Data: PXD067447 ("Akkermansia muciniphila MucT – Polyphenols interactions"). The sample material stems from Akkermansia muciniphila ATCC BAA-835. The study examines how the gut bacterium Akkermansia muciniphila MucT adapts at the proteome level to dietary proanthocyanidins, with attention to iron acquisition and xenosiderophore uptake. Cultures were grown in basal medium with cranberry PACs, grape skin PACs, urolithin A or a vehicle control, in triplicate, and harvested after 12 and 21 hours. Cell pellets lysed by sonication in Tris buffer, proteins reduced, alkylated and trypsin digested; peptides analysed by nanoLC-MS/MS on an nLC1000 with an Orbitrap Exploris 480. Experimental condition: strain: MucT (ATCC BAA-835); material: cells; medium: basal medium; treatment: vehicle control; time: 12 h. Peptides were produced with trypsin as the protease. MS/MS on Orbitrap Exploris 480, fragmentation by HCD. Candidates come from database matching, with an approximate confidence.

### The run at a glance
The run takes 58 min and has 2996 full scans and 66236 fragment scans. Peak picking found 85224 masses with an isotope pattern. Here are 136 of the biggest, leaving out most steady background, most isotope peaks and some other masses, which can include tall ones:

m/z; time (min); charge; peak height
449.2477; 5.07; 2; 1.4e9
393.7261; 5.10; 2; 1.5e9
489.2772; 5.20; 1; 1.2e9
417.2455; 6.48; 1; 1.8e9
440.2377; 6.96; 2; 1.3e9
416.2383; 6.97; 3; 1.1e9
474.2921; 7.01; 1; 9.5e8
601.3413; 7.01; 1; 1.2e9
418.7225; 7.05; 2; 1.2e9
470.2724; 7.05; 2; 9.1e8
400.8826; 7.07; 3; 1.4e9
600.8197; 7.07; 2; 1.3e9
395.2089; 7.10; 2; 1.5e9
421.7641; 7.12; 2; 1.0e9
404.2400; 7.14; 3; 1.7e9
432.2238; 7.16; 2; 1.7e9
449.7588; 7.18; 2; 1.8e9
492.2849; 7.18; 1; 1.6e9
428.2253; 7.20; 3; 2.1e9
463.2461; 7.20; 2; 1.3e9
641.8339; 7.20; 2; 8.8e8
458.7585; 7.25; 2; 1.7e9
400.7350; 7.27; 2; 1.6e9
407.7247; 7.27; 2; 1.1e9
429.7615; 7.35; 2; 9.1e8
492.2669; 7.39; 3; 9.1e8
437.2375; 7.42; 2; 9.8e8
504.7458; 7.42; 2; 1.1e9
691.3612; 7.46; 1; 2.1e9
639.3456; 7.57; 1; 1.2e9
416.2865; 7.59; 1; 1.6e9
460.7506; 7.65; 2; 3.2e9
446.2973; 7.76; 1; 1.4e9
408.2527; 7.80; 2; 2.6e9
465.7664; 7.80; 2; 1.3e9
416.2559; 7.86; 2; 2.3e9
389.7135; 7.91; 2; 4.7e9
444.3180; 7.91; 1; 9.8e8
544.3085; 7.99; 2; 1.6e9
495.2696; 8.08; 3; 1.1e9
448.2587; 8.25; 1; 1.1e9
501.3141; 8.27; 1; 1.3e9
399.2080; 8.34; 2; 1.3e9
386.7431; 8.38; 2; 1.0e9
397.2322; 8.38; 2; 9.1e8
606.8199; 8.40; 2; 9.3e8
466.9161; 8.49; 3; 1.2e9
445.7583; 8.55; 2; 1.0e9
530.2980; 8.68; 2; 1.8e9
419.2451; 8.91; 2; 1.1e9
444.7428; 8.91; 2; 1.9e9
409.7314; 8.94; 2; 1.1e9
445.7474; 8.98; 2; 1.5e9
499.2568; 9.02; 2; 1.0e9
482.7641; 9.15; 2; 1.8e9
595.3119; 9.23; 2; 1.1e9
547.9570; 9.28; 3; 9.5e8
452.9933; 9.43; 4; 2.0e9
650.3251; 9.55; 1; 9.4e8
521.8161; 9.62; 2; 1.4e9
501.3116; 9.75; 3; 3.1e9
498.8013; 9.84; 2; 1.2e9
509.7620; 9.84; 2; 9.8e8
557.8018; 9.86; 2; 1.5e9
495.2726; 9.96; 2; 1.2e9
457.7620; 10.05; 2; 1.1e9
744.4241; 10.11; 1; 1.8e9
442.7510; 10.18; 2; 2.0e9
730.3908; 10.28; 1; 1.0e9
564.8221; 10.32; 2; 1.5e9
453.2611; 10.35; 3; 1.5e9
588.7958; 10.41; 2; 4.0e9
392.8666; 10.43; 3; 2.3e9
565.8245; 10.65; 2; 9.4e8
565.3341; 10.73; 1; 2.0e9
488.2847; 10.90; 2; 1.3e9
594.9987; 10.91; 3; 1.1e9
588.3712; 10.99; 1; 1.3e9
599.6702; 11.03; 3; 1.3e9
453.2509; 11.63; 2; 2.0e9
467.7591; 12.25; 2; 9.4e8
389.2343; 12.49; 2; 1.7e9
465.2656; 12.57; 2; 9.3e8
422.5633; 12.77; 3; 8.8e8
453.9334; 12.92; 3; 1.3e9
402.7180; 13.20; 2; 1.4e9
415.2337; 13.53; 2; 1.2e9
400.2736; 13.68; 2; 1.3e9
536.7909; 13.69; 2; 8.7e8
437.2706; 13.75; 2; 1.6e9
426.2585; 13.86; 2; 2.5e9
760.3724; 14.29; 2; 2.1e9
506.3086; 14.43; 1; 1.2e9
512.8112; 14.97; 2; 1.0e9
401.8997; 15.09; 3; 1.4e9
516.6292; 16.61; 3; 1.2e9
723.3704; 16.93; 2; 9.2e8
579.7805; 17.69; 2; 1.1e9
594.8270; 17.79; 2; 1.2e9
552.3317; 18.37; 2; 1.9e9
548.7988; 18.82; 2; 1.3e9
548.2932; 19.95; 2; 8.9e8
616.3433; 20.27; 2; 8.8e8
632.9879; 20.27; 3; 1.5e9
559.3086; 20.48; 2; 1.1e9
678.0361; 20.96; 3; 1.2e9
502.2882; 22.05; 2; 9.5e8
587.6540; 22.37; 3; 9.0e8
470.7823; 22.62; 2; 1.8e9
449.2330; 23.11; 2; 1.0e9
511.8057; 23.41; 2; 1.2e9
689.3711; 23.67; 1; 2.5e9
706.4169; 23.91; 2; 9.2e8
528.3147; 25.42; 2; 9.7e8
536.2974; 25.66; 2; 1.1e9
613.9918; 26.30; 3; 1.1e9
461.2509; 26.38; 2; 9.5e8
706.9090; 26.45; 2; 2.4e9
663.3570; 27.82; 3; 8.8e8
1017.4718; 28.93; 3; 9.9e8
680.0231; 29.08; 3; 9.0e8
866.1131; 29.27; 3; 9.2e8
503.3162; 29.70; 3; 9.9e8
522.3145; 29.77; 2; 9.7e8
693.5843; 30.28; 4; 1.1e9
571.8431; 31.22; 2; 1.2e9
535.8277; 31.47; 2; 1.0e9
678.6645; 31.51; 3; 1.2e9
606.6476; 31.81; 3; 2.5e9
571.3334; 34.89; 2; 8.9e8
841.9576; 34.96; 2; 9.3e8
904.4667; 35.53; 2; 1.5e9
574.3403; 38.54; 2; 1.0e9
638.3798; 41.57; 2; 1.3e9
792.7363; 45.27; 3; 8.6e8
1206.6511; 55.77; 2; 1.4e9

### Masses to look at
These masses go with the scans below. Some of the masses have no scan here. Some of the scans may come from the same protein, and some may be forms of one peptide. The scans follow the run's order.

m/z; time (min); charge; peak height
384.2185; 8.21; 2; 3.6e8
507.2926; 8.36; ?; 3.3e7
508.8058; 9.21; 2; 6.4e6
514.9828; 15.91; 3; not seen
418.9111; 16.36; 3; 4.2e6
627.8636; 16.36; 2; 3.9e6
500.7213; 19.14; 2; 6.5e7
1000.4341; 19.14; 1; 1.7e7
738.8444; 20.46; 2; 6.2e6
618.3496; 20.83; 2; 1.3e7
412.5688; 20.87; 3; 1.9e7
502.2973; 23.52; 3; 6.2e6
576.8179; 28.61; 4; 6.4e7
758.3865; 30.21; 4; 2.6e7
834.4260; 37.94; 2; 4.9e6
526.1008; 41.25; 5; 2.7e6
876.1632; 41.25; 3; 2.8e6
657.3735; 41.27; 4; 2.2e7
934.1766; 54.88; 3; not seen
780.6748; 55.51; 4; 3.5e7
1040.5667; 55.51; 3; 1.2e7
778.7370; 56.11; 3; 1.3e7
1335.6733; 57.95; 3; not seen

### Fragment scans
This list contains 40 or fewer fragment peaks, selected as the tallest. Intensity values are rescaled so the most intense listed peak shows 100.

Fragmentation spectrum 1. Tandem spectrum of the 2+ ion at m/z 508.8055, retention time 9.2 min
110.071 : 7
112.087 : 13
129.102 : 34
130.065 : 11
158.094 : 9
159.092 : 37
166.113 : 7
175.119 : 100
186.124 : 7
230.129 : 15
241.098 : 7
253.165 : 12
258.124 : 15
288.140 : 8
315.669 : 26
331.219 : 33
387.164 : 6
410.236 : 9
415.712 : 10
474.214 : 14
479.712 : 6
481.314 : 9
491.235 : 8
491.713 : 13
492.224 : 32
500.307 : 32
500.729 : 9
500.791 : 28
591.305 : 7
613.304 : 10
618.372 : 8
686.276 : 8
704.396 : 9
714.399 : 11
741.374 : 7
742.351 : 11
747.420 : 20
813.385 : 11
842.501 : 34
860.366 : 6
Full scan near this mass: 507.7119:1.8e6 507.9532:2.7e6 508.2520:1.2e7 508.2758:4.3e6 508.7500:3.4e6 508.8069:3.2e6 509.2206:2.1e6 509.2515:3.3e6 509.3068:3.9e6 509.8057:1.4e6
Match: LREAMLKR
Confidence: confident
Explained peaks: 175.12 = y1 +R, 618.37 = y5, 747.42 = y6 +E, 714.40 = b6, 842.50 = b7 +K, 158.09 = y1-NH3, 253.17 = b2-NH3, 112.09 = R-NH3 immonium

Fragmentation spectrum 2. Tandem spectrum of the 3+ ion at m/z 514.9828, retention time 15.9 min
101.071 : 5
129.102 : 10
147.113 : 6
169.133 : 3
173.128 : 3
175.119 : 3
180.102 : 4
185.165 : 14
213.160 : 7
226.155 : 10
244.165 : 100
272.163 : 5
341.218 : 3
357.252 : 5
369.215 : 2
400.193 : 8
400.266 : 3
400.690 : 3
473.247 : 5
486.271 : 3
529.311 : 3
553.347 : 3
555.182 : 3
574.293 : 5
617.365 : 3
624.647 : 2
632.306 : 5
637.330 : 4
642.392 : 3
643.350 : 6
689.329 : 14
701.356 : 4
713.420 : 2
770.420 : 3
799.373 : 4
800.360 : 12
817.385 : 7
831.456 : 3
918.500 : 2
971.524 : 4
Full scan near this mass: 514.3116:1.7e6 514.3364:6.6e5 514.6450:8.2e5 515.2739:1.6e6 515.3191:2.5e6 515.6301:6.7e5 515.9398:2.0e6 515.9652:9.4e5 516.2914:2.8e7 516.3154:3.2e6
Match: unknown

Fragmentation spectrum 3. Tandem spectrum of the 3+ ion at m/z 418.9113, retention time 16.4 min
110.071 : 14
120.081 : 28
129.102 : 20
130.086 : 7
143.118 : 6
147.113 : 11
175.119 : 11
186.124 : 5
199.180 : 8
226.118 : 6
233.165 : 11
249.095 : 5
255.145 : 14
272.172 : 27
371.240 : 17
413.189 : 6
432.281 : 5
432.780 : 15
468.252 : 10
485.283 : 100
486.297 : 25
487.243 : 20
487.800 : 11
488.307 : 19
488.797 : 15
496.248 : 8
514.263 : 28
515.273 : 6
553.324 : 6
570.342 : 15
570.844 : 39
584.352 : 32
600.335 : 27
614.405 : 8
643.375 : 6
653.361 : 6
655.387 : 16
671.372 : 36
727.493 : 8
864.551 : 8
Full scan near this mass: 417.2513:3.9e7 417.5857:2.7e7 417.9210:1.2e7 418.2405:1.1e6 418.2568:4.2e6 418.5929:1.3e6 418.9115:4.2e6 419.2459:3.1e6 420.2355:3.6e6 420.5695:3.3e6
Match: KQTEIAVNVPR
Confidence: confident
Explained peaks: 175.12 = y1 +R, 272.17 = y2 +P, 371.24 = y3 +V, 186.12 = y3²⁺, 485.28 = y4 +N, 584.35 = y5 +V, 655.39 = y6 +A, 600.34 = b5, 671.37 = b6 +A, 255.15 = y2-NH3, 468.25 = y4-NH3, 120.08 = b2-H2O²⁺, 653.36 = b6-H2O, 643.38 = a6

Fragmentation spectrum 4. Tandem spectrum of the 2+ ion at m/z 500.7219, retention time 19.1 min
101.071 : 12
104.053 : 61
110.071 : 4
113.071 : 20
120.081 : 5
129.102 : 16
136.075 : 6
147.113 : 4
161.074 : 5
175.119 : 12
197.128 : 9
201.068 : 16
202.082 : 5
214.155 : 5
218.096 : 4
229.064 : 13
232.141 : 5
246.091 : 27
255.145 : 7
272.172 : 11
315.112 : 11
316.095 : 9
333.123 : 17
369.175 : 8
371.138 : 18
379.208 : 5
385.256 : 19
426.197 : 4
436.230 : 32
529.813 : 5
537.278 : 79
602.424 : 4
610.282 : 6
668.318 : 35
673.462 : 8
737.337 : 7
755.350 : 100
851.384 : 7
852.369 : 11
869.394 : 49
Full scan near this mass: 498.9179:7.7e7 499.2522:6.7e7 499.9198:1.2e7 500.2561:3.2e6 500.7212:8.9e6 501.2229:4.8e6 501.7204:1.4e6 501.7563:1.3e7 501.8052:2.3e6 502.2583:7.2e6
Match: MNSMTGFGR
Confidence: confident
Explained peaks: 175.12 = y1 +R, 232.14 = y2 +G, 379.21 = y3 +F, 436.23 = y4 +G, 537.28 = y5 +T, 668.32 = y6 +M, 755.35 = y7 +S, 869.39 = y8 +N, 246.09 = b2 +MN, 333.12 = b3 +S, 737.34 = y7-H2O, 369.18 = y7-H2O²⁺, 851.38 = y8-H2O, 852.37 = y8-NH3, 426.20 = y8-H2O²⁺, 229.06 = b2-NH3, 315.11 = b3-H2O, 316.10 = b3-NH3, 218.10 = a2, 202.08 = internal NS, 104.05 = M immonium, 120.08 = F immonium

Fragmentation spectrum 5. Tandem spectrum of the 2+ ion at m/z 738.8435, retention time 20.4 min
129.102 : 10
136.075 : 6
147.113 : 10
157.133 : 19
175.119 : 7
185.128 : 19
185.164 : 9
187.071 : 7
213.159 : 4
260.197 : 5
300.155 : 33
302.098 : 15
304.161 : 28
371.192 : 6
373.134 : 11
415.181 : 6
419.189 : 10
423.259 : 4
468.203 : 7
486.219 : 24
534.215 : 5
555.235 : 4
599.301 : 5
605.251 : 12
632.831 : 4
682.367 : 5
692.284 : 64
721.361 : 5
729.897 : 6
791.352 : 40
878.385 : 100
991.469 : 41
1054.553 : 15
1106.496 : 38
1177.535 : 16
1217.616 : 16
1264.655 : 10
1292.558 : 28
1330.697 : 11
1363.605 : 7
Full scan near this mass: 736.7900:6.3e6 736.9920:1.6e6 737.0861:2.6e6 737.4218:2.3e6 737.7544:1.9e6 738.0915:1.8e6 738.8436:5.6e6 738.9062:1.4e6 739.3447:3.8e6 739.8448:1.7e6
Match: LADADLSVSADDER
Confidence: confident
Explained peaks: 175.12 = y1 +R, 304.16 = y2 +E, 419.19 = y3 +D, 534.22 = y4 +D, 605.25 = y5 +A, 692.28 = y6 +S, 791.35 = y7 +V, 878.39 = y8 +S, 991.47 = y9 +L, 1106.50 = y10 +D, 1177.54 = y11 +A, 1292.56 = y12 +D, 1363.61 = y13 +A, 185.13 = b2 +LA, 300.16 = b3 +D, 371.19 = b4 +A, 486.22 = b5 +D, 599.30 = b6 +L, 157.13 = a2, 187.07 = internal AD, 302.10 = internal DAD, 373.13 = internal ADAD, 415.18 = internal DADL
Likely co-fragmented peptide: IVGATRTPEEYLK/2 at m/z 738.91, with 147.11 = y1, 213.16 = b2, 260.20 = y2, 423.26 = y3, 1054.55 = b10, 1217.62 = b11, 1264.66 = y11, 1330.70 = b12

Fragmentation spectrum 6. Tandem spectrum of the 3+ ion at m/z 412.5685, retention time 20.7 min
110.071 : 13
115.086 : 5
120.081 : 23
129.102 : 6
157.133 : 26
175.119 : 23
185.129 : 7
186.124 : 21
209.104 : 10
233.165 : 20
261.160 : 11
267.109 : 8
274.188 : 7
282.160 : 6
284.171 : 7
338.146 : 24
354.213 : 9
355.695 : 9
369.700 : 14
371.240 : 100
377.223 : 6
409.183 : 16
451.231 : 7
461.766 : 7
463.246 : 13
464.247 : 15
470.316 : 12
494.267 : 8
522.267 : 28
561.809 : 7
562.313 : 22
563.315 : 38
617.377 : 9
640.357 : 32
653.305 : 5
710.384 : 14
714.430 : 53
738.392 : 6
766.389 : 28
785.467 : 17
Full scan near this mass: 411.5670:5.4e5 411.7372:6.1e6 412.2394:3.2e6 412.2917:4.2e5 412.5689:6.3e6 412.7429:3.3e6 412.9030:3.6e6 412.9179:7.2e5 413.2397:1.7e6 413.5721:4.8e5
Match: IAEHAPFVPVR
Confidence: confident
Explained peaks: 175.12 = y1 +R, 274.19 = y2 +V, 371.24 = y3 +P, 186.12 = y3²⁺, 617.38 = y5 +FV, 714.43 = y6 +P, 785.47 = y7 +A, 461.77 = y8²⁺ +H, 561.81 = y10²⁺ +AE, 185.13 = b2 +IA, 451.23 = b4 +EH, 522.27 = b5 +A, 766.39 = b7 +PF, 354.21 = y3-NH3, 157.13 = a2, 738.39 = a7, 209.10 = internal HA, 267.11 = internal EH, 338.15 = internal AEH, 409.18 = internal AEHA, 110.07 = H immonium, 120.08 = F immonium

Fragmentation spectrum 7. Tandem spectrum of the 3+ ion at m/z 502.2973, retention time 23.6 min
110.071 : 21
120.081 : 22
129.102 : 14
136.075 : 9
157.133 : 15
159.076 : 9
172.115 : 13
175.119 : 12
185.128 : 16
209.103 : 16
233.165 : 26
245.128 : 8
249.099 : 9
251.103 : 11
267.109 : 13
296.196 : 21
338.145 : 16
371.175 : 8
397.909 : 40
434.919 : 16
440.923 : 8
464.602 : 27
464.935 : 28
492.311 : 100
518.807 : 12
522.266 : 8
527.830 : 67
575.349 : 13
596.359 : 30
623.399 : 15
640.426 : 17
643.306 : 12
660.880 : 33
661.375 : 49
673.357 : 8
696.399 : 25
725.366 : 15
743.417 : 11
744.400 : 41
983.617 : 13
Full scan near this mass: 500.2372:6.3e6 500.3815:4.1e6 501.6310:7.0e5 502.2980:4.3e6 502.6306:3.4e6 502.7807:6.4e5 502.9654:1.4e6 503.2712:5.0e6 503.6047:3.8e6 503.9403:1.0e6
Compared with scan 6, the neutral mass is about 269.19 Da heavier. The peaks in common include scan 6's b2, b5 and y1. Shifted by that mass, divided by the ion's charge: that scan's y3 to 640.43 (y5 here), y6 to 983.62 (y8 here), y8²⁺ to 596.36 (y10²⁺ here), y10²⁺ to 696.40 (y12²⁺ here).
Match: IAEHAPFVPVRLR
Confidence: confident
Explained peaks: 175.12 = y1 +R, 640.43 = y5, 983.62 = y8 +PFV, 492.31 = y8²⁺, 527.83 = y9²⁺ +A, 596.36 = y10²⁺ +H, 397.91 = y10³⁺, 660.88 = y11²⁺ +E, 440.92 = y11³⁺, 696.40 = y12²⁺ +A, 464.60 = y12³⁺, 185.13 = b2 +IA, 522.27 = b5 +EHA, 623.40 = y5-NH3, 157.13 = a2, 209.10 = internal HA, 245.13 = internal PF, 249.10 = internal EH-H2O, 267.11 = internal EH, 296.20 = internal VPV, 338.15 = internal AEH, 110.07 = H immonium, 120.08 = F immonium, 464.94 = y12³⁺ isotope

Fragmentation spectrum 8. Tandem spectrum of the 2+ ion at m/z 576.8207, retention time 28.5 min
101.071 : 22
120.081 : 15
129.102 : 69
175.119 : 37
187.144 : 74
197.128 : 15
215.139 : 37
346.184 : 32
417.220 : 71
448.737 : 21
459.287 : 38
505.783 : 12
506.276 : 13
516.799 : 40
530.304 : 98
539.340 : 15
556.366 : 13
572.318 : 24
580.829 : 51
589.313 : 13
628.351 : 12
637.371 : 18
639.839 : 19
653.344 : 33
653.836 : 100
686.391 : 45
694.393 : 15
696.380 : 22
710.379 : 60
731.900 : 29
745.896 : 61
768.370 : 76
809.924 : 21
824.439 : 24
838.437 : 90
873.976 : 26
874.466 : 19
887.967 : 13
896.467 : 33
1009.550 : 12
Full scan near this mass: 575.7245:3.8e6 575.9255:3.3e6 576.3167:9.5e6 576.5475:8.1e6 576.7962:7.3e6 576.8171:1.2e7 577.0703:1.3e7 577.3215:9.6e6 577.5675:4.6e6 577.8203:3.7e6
Match: AALKDFISMR isolated at M+1
Confidence: confident
Explained peaks: 175.12 = y1 +R, 506.28 = y4 +ISM, 653.34 = y5 +F, 768.37 = y6 +D, 896.47 = y7 +K, 448.74 = y7²⁺, 1009.55 = y8 +L, 628.35 = b6-H2O, 120.08 = F immonium

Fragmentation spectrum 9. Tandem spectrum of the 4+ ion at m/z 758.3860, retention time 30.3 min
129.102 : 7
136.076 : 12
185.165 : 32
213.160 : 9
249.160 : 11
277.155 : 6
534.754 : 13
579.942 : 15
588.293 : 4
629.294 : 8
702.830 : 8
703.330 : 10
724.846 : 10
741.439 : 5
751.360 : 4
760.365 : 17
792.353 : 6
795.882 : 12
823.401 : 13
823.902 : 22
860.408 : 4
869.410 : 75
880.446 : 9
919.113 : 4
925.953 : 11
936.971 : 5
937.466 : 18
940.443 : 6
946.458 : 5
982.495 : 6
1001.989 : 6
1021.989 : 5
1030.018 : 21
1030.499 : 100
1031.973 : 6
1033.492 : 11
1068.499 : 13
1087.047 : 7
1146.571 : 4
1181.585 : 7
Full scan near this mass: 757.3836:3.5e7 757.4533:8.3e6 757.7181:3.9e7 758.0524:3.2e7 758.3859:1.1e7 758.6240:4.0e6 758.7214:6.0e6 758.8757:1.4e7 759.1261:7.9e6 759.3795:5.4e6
Match: not identified

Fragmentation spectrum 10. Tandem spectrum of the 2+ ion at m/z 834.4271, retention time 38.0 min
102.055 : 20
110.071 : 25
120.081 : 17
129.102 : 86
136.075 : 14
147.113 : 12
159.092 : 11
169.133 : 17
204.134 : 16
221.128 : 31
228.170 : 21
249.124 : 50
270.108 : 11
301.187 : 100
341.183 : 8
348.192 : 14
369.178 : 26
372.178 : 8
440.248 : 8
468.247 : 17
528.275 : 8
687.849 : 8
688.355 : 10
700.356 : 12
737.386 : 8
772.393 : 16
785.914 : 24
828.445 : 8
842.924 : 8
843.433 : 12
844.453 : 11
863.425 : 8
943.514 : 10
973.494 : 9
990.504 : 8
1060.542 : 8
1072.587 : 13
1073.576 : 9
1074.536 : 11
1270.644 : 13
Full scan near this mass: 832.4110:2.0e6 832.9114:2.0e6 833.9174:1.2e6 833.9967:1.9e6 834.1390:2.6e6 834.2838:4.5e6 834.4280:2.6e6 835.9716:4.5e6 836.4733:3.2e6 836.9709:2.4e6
Match: unknown

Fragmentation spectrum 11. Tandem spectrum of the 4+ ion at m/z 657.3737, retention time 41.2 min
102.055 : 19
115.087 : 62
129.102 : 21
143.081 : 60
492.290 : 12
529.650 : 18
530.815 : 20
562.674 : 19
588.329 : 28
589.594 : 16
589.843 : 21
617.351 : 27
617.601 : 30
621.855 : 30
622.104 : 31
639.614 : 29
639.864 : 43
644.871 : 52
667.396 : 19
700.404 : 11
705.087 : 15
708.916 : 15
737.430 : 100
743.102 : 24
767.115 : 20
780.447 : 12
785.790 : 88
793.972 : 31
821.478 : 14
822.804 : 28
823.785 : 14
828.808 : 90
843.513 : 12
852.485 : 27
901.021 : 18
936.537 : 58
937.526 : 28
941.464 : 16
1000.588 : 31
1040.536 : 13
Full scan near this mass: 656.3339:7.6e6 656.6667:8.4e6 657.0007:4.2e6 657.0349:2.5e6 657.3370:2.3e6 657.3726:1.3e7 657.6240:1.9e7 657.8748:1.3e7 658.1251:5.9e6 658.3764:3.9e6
Match: AAEGANLKADVLGKLDVLEQFRLR
Confidence: confident
Explained peaks: 530.82 = y8²⁺, 588.33 = y9²⁺ +D, 644.87 = y10²⁺ +L, 708.92 = y11²⁺ +K, 737.43 = y12²⁺ +G, 793.97 = y13²⁺ +L, 529.65 = y13³⁺, 843.51 = y14²⁺ +V, 562.67 = y14³⁺, 901.02 = y15²⁺ +D, 936.54 = y16²⁺ +A, 1000.59 = y17²⁺ +K, 667.40 = y17³⁺, 705.09 = y18³⁺ +L, 743.10 = y19³⁺ +N, 785.79 = y21³⁺ +GA, 589.59 = y21⁴⁺, 828.81 = y22³⁺ +E, 621.86 = y22⁴⁺, 852.49 = y23³⁺ +A, 639.61 = y23⁴⁺, 143.08 = b2 +AA, 941.46 = b10, 1040.54 = b11 +V, 700.40 = y11-NH3²⁺, 115.09 = a2, 102.06 = E immonium, 589.84 = y21⁴⁺ isotope, 622.10 = y22⁴⁺ isotope, 639.86 = y23⁴⁺ isotope

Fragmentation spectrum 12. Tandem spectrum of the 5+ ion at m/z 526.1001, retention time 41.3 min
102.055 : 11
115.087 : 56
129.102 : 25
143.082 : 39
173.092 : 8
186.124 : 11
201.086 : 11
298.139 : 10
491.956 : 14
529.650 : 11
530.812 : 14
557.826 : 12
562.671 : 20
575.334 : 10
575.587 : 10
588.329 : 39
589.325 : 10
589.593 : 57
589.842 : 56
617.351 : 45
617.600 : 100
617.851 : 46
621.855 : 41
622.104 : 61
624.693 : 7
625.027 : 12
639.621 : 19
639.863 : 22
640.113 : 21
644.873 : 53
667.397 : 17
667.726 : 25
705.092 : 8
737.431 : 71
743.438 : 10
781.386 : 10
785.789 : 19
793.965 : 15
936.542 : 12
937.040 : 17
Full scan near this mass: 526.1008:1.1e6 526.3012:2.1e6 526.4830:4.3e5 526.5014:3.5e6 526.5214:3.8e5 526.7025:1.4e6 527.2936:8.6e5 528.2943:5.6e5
The same neutral mass as scan 11, at another charge and at about the same time. Recurring here: that scan's y12²⁺, y13²⁺, y13³⁺, y14³⁺, y16²⁺, y17³⁺, y18³⁺ and y21³⁺.
Match: AAEGANLKADVLGKLDVLEQFRLR
Confidence: fairly confident
Explained peaks: 530.81 = y8²⁺, 588.33 = y9²⁺ +D, 644.87 = y10²⁺ +L, 737.43 = y12²⁺ +GK, 491.96 = y12³⁺, 793.97 = y13²⁺ +L, 529.65 = y13³⁺, 562.67 = y14³⁺ +V, 936.54 = y16²⁺ +AD, 624.69 = y16³⁺, 667.40 = y17³⁺ +K, 705.09 = y18³⁺ +L, 785.79 = y21³⁺ +GAN, 143.08 = b2 +AA, 115.09 = a2, 102.06 = E immonium, 625.03 = y16³⁺ isotope, 667.73 = y17³⁺ isotope, 937.04 = y16²⁺ isotope

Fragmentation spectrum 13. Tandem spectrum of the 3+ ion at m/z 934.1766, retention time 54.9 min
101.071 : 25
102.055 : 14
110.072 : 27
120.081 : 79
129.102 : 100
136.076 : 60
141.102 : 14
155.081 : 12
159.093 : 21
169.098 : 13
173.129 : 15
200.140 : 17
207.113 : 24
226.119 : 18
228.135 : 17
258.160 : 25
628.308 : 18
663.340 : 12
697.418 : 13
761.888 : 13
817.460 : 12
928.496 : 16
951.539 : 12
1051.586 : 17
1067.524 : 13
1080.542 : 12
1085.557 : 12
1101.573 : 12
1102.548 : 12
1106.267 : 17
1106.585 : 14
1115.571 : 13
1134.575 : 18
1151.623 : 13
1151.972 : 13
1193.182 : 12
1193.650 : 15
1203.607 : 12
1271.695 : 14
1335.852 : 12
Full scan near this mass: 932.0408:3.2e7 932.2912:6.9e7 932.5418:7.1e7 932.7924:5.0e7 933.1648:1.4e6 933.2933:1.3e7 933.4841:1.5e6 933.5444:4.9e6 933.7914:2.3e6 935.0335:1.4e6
Match: unassigned

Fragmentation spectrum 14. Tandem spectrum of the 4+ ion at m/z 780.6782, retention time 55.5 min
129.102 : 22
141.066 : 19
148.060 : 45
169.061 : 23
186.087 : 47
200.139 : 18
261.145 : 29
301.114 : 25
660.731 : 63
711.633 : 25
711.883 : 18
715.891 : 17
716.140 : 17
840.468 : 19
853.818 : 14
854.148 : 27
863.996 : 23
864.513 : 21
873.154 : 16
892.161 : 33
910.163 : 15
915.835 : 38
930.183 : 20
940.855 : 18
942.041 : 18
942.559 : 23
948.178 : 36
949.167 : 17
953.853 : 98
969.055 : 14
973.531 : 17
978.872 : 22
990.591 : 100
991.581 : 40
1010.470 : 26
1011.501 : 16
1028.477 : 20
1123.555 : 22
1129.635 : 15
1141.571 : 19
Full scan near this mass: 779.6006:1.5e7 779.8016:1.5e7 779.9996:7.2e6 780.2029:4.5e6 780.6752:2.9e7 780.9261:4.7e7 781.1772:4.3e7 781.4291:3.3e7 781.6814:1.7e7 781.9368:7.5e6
Match: ANDSTLAHLVVAAKTELEKIREQVQNIE
Confidence: tentative
Explained peaks: 148.06 = y1 +E, 261.15 = y2 +I, 978.87 = y26³⁺, 186.09 = b2 +AN, 301.11 = b3 +D, 873.15 = b24³⁺, 915.84 = b25³⁺ +Q, 953.85 = b26³⁺ +N, 169.06 = b2-NH3

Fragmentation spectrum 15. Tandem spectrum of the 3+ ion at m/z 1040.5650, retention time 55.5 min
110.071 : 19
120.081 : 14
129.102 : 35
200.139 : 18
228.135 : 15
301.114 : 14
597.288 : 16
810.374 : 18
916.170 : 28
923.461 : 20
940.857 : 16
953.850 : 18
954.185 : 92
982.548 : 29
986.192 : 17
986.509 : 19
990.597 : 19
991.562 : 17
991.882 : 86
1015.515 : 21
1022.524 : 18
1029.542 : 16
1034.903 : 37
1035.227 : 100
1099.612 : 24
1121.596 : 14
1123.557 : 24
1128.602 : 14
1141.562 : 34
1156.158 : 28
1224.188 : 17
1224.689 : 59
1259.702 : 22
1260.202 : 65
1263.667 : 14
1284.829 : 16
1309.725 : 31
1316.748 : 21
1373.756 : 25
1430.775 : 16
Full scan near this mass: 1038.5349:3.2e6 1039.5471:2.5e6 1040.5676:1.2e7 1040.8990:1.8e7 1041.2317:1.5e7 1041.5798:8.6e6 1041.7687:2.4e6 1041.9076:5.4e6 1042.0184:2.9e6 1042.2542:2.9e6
Match: ANDSTLAHLVVAAKTELEKIREQVQNIE
Confidence: fairly confident
Explained peaks: 1015.52 = y8, 1128.60 = y9 +I, 1224.19 = y21²⁺, 301.11 = b3 +AND, 810.37 = b8, 923.46 = b9 +L, 1022.52 = b10 +V, 1121.60 = b11 +V, 1263.67 = b13 +AA, 1373.76 = b14-H2O, 110.07 = H immonium

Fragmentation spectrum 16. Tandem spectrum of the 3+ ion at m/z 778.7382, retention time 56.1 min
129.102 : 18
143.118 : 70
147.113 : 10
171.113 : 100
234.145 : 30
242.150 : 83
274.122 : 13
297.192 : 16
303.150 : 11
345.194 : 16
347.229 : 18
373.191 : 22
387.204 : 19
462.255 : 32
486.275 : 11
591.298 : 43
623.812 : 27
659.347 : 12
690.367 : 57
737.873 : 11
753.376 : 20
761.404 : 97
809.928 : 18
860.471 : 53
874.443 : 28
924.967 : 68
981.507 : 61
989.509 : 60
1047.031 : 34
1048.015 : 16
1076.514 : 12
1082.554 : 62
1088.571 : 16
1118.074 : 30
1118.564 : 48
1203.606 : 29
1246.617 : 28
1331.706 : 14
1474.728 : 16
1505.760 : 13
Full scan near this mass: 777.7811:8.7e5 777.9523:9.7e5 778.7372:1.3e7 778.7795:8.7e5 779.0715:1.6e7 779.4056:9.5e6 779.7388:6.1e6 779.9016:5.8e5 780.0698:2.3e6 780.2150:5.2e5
Match: not identified

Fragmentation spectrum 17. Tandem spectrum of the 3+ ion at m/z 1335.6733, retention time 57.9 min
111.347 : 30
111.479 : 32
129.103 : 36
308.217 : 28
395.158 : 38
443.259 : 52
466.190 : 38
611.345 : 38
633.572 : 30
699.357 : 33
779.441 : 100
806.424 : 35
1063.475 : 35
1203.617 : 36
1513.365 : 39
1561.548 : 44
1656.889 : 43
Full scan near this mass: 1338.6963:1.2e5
Match: no confident match

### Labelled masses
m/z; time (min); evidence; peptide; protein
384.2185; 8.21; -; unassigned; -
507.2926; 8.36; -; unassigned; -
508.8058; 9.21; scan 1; LREAMLKR; YicC family protein (B2UL37)
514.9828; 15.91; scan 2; unassigned; -
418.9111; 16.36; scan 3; KQTEIAVNVPR; YicC family protein (B2UL37)
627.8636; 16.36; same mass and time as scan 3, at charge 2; KQTEIAVNVPR; YicC family protein (B2UL37)
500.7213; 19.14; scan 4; MNSMTGFGR; YicC family protein (B2UL37)
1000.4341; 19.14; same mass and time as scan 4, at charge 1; MNSMTGFGR; YicC family protein (B2UL37)
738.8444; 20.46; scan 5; LADADLSVSADDER; YicC family protein (B2UL37)
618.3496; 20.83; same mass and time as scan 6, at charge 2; IAEHAPFVPVR; YicC family protein (B2UL37)
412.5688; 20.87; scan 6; IAEHAPFVPVR; YicC family protein (B2UL37)
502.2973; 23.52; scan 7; IAEHAPFVPVRLR; YicC family protein (B2UL37)
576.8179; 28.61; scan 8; AALKDFISMR isolated at M+1; YicC family protein (B2UL37)
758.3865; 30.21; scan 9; unassigned; -
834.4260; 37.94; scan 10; unassigned; -
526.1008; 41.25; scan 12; AAEGANLKADVLGKLDVLEQFRLR; YicC family protein (B2UL37)
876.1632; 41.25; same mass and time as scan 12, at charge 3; AAEGANLKADVLGKLDVLEQFRLR; YicC family protein (B2UL37)
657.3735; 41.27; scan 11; AAEGANLKADVLGKLDVLEQFRLR; YicC family protein (B2UL37)
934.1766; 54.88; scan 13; unassigned; -
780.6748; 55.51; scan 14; ANDSTLAHLVVAAKTELEKIREQVQNIE (uncertain); YicC family protein (B2UL37), if the peptide is right
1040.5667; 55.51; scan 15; ANDSTLAHLVVAAKTELEKIREQVQNIE; YicC family protein (B2UL37)
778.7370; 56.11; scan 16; unassigned; -
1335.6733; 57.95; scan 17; unassigned; -

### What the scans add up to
- Scans 1, 3, 4, 5, 6, 7, 8, 11, 12 and 15: 9 peptides of YicC family protein (Amuc_1488, B2UL37). These scans cover residues 1-9, 29-39, 138-204 and 264-291 of its 291 residues. Scan 14 may belong here too.